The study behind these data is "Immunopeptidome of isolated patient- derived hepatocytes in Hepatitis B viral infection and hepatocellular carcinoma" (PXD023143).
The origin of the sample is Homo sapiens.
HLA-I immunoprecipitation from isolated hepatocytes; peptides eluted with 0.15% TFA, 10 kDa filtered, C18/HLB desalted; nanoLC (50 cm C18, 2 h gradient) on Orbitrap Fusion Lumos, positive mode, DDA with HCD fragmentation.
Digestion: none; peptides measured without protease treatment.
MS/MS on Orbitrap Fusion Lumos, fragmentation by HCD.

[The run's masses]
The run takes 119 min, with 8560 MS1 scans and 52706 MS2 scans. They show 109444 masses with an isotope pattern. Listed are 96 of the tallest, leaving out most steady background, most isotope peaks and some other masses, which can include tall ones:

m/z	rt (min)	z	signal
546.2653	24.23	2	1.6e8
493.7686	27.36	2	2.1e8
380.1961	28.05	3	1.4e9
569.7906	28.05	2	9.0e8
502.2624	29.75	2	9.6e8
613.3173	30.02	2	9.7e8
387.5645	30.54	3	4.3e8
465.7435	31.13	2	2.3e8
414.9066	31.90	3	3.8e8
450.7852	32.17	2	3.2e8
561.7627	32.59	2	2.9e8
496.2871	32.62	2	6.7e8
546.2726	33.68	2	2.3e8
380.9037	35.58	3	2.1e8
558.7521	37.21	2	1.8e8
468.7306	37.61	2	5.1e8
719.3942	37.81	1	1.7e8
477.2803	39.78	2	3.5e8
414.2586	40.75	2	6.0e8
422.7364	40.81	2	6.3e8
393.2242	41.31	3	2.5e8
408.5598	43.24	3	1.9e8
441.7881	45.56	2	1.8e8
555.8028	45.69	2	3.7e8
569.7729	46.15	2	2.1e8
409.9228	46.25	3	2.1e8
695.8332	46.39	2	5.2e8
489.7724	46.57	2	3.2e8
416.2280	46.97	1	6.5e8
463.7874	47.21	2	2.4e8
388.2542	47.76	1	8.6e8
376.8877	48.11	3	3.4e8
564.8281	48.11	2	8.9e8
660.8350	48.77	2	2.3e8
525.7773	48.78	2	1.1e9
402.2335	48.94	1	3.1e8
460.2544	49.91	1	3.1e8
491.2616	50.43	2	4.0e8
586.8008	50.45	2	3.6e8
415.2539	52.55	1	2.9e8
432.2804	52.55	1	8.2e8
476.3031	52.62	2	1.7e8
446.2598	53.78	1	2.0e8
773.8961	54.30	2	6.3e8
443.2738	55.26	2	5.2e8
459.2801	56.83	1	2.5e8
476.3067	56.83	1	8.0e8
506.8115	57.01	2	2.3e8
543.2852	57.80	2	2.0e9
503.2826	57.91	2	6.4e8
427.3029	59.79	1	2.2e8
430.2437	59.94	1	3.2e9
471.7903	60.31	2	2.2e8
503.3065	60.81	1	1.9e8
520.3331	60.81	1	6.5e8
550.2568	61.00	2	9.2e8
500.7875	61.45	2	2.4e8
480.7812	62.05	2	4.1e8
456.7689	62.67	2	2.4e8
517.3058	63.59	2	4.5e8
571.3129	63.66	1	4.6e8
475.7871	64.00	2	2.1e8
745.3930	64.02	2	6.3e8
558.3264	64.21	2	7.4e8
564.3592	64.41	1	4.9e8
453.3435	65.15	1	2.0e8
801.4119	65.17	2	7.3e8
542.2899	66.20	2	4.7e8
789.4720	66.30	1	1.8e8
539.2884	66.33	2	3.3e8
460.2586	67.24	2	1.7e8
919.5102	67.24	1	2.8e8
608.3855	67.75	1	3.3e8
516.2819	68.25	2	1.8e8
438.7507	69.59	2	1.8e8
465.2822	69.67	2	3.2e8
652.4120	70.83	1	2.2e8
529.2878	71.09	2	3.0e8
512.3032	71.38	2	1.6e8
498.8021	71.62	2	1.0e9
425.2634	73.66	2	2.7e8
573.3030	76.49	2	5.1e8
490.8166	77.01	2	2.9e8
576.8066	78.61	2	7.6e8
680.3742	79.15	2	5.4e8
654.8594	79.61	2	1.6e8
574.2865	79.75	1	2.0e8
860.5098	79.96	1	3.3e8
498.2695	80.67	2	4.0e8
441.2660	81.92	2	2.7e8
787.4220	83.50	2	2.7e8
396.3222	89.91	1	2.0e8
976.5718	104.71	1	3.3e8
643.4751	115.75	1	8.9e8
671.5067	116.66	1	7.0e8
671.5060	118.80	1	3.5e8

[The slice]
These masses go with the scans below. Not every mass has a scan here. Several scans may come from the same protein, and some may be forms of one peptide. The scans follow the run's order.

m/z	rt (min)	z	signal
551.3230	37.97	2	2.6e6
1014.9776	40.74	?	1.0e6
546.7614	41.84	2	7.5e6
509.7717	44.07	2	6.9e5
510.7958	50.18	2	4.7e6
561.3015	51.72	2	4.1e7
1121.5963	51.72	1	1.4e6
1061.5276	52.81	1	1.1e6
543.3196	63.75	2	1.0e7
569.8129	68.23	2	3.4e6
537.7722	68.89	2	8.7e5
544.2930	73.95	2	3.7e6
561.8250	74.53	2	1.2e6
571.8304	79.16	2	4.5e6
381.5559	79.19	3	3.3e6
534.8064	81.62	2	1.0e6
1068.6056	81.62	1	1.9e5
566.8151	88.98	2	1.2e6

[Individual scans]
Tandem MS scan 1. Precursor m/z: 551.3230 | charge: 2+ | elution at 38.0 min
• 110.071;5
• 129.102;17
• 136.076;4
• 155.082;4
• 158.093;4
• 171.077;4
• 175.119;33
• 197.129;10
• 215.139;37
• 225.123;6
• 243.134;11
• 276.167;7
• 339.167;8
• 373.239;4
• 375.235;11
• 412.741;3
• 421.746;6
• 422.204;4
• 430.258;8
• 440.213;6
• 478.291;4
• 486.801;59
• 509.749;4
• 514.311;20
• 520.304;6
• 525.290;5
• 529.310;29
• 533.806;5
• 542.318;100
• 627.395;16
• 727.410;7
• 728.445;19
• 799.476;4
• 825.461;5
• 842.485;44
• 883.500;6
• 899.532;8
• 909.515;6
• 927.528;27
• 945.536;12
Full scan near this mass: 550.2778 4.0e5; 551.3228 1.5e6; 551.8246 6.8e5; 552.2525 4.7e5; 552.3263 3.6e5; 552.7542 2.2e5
Annotation:
y1 +R	175.119
y2 +T	276.167
y3 +V	375.235
y6++ +TLR	373.239
y7++ +N	430.258
y8++ +L	486.801
b2 +EL	243.134
b6	727.410
b8 +VT	927.528
y1-NH3	158.093
y4-NH3	514.311
y5-NH3	627.395
y6-NH3	728.445
y7-NH3	842.485
y7-NH3++	421.746
y8-NH3++	478.291
b2-H2O	225.123
b3-H2O	339.167
b4-H2O	440.213
b8-H2O	909.515
a2	215.139
a8	899.532
prec-H2O++	542.318
Candidates, best first:
  ELNTLRVTR (0.99)

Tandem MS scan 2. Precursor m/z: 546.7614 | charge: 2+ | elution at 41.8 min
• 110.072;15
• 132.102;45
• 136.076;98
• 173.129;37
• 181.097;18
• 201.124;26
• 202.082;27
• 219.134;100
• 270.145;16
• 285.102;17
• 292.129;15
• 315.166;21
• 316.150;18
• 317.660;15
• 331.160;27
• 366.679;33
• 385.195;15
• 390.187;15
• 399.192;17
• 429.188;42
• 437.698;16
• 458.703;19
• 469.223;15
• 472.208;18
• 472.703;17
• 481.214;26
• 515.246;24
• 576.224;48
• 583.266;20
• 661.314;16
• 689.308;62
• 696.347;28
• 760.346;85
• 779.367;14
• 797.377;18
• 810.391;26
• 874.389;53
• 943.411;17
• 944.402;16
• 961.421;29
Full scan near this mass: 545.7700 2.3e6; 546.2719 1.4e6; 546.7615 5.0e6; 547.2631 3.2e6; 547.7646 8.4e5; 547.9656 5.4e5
Annotation:
y1 +I	132.102
y2 +S	219.134
b2 +YQ	292.129
b3 +H	429.188
b4 +M[Oxidation]	576.224
b5 +L	689.308
b6 +A	760.346
b7 +N	874.389
b7++	437.698
b8 +S	961.421
b8++	481.214
y2-H2O	201.124
y3-H2O	315.166
y3-NH3	316.150
b6-CH4SO	696.347
b7-CH4SO	810.391
b8-H2O	943.411
b8-NH3	944.402
b8-H2O++	472.208
b8-NH3++	472.703
a5	661.314
internal NS	202.082
internal HM[Oxidation]	285.102
internal HM[Oxidation]LA	469.223
immonium H	110.072
immonium Y	136.076
Candidates, best first:
  YQHM[Oxidation]LANSI (0.99)

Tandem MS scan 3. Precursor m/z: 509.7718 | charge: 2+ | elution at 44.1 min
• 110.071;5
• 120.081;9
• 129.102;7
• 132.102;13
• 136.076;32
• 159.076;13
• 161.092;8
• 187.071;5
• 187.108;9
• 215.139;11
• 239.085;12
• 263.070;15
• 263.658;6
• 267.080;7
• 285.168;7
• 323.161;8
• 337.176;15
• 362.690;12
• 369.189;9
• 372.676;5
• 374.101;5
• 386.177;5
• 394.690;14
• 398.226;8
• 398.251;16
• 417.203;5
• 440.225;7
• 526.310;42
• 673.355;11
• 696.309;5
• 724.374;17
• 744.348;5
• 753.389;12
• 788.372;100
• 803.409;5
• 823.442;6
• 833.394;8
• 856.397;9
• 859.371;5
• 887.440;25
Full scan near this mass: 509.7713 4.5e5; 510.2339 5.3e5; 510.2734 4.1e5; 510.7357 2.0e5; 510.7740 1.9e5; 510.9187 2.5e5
Annotation:
y1 +I	132.102
b2 +RQ	285.168
b3 +L	398.251
b4 +Q	526.310
b4++	263.658
b5++ +M[Oxidation]	337.176
b6 +D	788.372
b6++	394.690
b7 +V	887.440
b6-CH4SO	724.374
b6-NH3++	386.177
b7-CH4SO	823.442
internal M[Oxidation]D	263.070
Candidates, best first:
  RQLQM[Oxidation]DVI (0.99)

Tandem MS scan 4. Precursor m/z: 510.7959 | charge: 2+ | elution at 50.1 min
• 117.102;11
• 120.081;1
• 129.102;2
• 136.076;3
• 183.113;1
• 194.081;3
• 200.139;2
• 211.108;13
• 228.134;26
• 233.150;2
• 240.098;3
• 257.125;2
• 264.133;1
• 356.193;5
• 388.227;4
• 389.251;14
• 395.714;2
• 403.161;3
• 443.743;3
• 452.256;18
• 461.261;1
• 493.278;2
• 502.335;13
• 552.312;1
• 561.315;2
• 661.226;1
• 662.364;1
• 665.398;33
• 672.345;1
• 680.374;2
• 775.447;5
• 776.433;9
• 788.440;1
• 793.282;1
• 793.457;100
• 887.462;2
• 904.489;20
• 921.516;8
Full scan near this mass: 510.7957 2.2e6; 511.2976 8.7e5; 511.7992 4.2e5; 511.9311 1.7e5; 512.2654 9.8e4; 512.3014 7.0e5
Annotation:
y2 +TI	233.150
y3 +R	389.251
y4 +I	502.335
y5 +Y	665.398
y6 +Q	793.457
y7 +Q	921.516
y7++	461.261
b2 +VQ	228.134
b3 +Q	356.193
b6 +YIR	788.440
y6-H2O	775.447
y6-NH3	776.433
y6-H2O++	388.227
y7-NH3	904.489
y7-H2O++	452.256
b2-NH3	211.108
a2	200.139
internal QQ	257.125
internal QYIR	561.315
immonium Y	136.076
Candidates, best first:
  VQQYIRTI (0.99)

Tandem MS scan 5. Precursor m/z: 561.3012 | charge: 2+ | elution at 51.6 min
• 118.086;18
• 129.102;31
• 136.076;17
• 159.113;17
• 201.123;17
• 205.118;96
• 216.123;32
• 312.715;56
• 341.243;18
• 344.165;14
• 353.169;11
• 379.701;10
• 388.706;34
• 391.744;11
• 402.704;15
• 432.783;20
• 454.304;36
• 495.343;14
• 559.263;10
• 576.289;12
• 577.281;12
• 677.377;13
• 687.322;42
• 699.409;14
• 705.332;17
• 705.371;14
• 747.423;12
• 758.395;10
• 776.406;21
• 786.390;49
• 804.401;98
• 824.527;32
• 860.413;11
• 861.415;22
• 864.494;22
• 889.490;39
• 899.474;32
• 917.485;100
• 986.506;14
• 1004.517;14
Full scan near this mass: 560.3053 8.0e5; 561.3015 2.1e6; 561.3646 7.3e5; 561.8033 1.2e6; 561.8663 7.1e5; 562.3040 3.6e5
Annotation:
y1 +V	118.086
y2 +S	205.118
y7	864.494
b5	705.332
b5++	353.169
b6 +V	804.401
b6++	402.704
b7 +I	917.485
b8 +S	1004.517
b4-H2O	559.263
b5-H2O	687.322
b5-H2O++	344.165
b6-H2O	786.390
b7-H2O	899.474
b8-H2O	986.506
a6	776.406
a7	889.490
internal IS	201.123
internal QYRQ	576.289
immonium Y	136.076
Candidates, best first:
  EQYRQVISV (0.99)

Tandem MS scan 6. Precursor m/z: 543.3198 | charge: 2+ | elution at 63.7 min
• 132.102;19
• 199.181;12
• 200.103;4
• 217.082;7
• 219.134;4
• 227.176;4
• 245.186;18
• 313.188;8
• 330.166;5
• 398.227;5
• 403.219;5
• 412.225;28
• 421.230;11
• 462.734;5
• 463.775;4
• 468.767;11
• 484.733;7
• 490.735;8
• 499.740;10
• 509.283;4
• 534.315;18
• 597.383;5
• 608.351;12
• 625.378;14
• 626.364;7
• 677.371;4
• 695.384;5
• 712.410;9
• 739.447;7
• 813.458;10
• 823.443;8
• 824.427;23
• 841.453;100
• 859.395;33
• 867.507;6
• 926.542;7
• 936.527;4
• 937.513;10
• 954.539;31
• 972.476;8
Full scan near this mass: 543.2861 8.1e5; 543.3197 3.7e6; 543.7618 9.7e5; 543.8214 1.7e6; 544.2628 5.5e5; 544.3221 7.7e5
Annotation:
y1 +I	132.102
y2 +L	245.186
b5	625.378
b6 +S	712.410
b7 +E	841.453
b7++	421.230
b8 +L	954.539
y2-H2O	227.176
b4-NH3	509.283
b5-NH3	608.351
b6-NH3	695.384
b7-H2O	823.443
b7-NH3	824.427
b7-H2O++	412.225
b8-H2O	936.527
b8-NH3	937.513
b8-H2O++	468.767
a5	597.383
a7	813.458
a8	926.542
prec-H2O++	534.315
internal SE	217.082
internal SEL	330.166
Candidates, best first:
  QQRLVSELI (0.99)

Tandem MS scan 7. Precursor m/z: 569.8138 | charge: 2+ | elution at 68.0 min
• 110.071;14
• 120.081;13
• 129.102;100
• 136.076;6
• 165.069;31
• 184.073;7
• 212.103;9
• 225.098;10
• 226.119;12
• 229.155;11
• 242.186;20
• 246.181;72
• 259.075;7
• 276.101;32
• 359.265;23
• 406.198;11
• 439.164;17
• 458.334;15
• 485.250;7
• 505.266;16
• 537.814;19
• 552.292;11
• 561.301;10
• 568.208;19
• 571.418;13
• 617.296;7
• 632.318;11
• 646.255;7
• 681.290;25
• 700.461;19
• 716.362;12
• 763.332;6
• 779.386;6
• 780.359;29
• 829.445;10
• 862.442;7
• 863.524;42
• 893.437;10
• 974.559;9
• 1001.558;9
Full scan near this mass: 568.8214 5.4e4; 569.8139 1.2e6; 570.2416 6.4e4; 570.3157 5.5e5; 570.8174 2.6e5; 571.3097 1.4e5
Annotation:
y2 +KV	246.181
y3 +I	359.265
y4 +V	458.334
y5 +I	571.418
y6 +E	700.461
y7 +Y	863.524
b2 +M[Oxidation]Q	276.101
b3 +Y	439.164
b4 +E	568.208
b5 +I	681.290
b6 +V	780.359
b7 +I	893.437
y2-NH3	229.155
y8-NH3	974.559
b2-CH4SO	212.103
b2-NH3	259.075
b5-CH4SO	617.296
b6-CH4SO	716.362
b6-NH3	763.332
b7-CH4SO	829.445
prec-CH4SO++	537.814
prec-NH3++	561.301
internal IK	242.186
internal YEI	406.198
internal YEIV	505.266
immonium Y	136.076
Candidates, best first:
  M[Oxidation]QYEIVIKV (0.99)

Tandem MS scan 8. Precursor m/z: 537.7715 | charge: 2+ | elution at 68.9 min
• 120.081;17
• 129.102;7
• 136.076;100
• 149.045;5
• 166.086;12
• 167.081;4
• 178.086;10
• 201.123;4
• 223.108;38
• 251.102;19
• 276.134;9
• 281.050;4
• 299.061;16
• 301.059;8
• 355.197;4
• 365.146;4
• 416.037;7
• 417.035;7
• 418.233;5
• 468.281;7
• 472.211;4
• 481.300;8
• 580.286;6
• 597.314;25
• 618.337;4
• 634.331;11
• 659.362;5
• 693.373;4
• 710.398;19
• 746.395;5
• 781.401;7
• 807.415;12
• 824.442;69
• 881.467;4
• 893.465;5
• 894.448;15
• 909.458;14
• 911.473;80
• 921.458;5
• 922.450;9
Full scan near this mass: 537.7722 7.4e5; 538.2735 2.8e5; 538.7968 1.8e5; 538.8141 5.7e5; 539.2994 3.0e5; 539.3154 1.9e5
Annotation:
y1 +F	166.086
y4 +RFQ	597.314
y5 +I	710.398
y6 +N	824.442
y7 +S	911.473
b2 +YS	251.102
b3 +N	365.146
b5 +IR	634.331
b6 +F	781.401
b7 +Q	909.458
y2-H2O	276.134
y4-NH3	580.286
y5-NH3	693.373
y6-NH3	807.415
y7-H2O	893.465
y7-NH3	894.448
a2	223.108
a7	881.467
immonium F	120.081
immonium Y	136.076
Candidates, best first:
  YSNIRFQF (0.99)

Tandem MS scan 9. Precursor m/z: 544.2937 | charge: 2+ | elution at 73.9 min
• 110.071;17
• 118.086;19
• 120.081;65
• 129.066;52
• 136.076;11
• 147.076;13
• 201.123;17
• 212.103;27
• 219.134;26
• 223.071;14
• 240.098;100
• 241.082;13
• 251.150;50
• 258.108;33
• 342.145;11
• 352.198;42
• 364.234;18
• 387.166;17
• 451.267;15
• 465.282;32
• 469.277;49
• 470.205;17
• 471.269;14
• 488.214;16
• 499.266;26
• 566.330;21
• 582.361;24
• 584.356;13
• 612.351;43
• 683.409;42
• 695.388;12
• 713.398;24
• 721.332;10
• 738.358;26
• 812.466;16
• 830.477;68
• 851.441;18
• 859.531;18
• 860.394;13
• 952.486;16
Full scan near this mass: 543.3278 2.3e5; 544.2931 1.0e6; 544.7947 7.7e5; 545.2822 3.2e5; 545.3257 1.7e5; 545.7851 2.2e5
Annotation:
y1 +V	118.086
y2 +T	219.134
y4 +HL	469.277
y5 +I	582.361
y6 +T	683.409
y7 +F	830.477
b2 +EQ	258.108
y2-H2O	201.123
y4-H2O	451.267
y7-H2O	812.466
b2-H2O	240.098
b2-NH3	241.082
b3-H2O	387.166
b4-H2O	488.214
b6-H2O	738.358
b7-H2O	851.441
b8-H2O	952.486
internal IH	251.150
internal TIH	352.198
internal IHL	364.234
internal TIHL	465.282
internal FTIH	499.266
immonium H	110.071
immonium F	120.081
Candidates, best first:
  EQFTIHLTV (0.99)

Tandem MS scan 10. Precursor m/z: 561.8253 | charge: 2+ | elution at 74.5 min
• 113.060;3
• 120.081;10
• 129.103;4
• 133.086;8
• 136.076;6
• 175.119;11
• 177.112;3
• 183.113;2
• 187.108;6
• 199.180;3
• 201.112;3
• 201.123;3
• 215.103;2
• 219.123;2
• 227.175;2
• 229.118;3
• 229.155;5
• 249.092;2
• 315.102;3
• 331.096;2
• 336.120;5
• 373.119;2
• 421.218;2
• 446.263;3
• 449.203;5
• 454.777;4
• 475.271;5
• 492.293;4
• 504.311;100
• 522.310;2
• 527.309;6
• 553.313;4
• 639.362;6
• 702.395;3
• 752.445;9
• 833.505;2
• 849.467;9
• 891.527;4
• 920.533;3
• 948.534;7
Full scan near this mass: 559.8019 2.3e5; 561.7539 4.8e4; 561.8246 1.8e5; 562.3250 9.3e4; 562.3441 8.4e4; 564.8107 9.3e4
Annotation:
y1 +R	175.119
y4 +AFV	492.293
y5 +F	639.362
y6 +L	752.445
y7++ +R	454.777
y8++ +V	504.311
b2 +DV	215.103
b6	702.395
b7 +F	849.467
b8 +V	948.534
y4-NH3	475.271
y7-NH3	891.527
y7-NH3++	446.263
a2	187.108
a8	920.533
prec-NH3++	553.313
immonium F	120.081
Candidates, best first:
  DVRLFAFVR (0.99)

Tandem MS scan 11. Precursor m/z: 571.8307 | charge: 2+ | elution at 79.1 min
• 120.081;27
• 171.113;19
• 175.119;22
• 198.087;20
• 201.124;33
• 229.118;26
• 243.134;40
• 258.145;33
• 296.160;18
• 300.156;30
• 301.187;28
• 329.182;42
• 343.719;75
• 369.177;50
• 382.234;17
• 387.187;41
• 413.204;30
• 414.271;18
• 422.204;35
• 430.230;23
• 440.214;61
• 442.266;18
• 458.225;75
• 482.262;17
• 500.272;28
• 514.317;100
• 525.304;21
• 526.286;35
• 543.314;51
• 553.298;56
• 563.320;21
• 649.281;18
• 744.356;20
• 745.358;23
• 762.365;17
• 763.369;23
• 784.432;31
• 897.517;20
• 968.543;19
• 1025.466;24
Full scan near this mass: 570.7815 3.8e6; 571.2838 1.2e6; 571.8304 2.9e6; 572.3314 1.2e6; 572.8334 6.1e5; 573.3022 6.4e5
Annotation:
y1 +R	175.119
y5++	343.719
y8++ +LLD	514.317
b2 +DL	229.118
b8	968.543
y6-NH3	784.432
y7-NH3	897.517
a2	201.124
prec-NH3++	563.320
Candidates, best first:
  DLLDILRER (0.95)

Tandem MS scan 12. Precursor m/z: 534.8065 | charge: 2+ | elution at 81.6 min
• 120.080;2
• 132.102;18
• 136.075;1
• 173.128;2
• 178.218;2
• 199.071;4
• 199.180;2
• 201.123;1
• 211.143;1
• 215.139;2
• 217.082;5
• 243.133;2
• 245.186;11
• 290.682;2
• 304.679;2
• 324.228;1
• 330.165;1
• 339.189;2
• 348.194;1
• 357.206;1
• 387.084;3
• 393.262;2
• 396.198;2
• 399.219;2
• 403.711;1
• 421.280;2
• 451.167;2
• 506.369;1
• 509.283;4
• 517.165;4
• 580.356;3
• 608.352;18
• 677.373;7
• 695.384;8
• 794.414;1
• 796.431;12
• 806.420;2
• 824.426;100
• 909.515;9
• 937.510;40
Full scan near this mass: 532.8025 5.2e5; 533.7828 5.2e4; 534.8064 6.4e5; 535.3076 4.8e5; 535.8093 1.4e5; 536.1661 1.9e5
Compared with scan 6, this peptide measures about 17.03 Da lighter. The peaks in common include that scan's y1 and y2. Moved by the same mass: scan 6's b5 to 608.352, b6 to 695.384, b7 to 824.426, b8 to 937.510.
Annotation:
y1 +I	132.102
y2 +L	245.186
b3 +[Gln->pyro-Glu]-QQR	396.198
b4 +L	509.283
b5 +V	608.352
b5++	304.679
b6 +S	695.384
b6++	348.194
b7 +E	824.426
b8 +L	937.510
b6-H2O	677.373
b6-H2O++	339.189
b7-H2O	806.420
b7-H2O++	403.711
a5	580.356
a7	796.431
a8	909.515
internal SE-H2O	199.071
internal EL-CO	215.139
internal SE	217.082
internal EL	243.133
internal SEL	330.165
Candidates, best first:
  [Gln->pyro-Glu]-QQRLVSELI (0.99)

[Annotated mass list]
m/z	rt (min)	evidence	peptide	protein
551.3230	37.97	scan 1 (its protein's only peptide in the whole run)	ELNTLRVTR	SRPRB (rests on one peptide)
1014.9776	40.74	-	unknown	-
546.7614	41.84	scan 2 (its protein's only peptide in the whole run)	YQHM[Oxidation]LANSI	ARMCX3 (rests on one peptide)
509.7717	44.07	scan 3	RQLQM[Oxidation]DVI	TWF1
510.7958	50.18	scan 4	VQQYIRTI	VPS11
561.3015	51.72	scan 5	EQYRQVISV	VPS11
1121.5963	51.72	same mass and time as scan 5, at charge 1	EQYRQVISV	VPS11
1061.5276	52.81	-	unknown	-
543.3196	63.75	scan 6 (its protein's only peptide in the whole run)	QQRLVSELI	ARHGEF40 (rests on one peptide)
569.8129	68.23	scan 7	M[Oxidation]QYEIVIKV	ITIH1
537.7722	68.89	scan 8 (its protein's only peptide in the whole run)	YSNIRFQF	MTMR6 (rests on one peptide)
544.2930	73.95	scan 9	EQFTIHLTV	ITIH1
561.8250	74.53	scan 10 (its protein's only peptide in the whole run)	DVRLFAFVR	COTL1 (rests on one peptide)
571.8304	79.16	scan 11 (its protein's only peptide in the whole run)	DLLDILRER	CFLAR (rests on one peptide)
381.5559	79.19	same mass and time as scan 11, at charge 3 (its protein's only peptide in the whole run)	DLLDILRER	CFLAR (rests on one peptide)
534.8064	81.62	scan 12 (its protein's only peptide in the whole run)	[Gln->pyro-Glu]-QQRLVSELI	ARHGEF40 (rests on one peptide)
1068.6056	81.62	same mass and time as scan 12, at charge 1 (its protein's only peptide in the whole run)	[Gln->pyro-Glu]-QQRLVSELI	ARHGEF40 (rests on one peptide)
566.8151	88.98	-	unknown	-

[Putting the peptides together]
- Scans 4 and 5: 2 peptides of Vacuolar protein sorting-associated protein 11 homolog (VPS11, Q9H270). These scans cover residues 408-415 and 700-708 of its 941 residues.
- Scans 7 and 9: 2 peptides of Inter-alpha-trypsin inhibitor heavy chain H1 (ITIH1, P19827). These scans cover residues 144-152 and 173-181 of its 911 residues.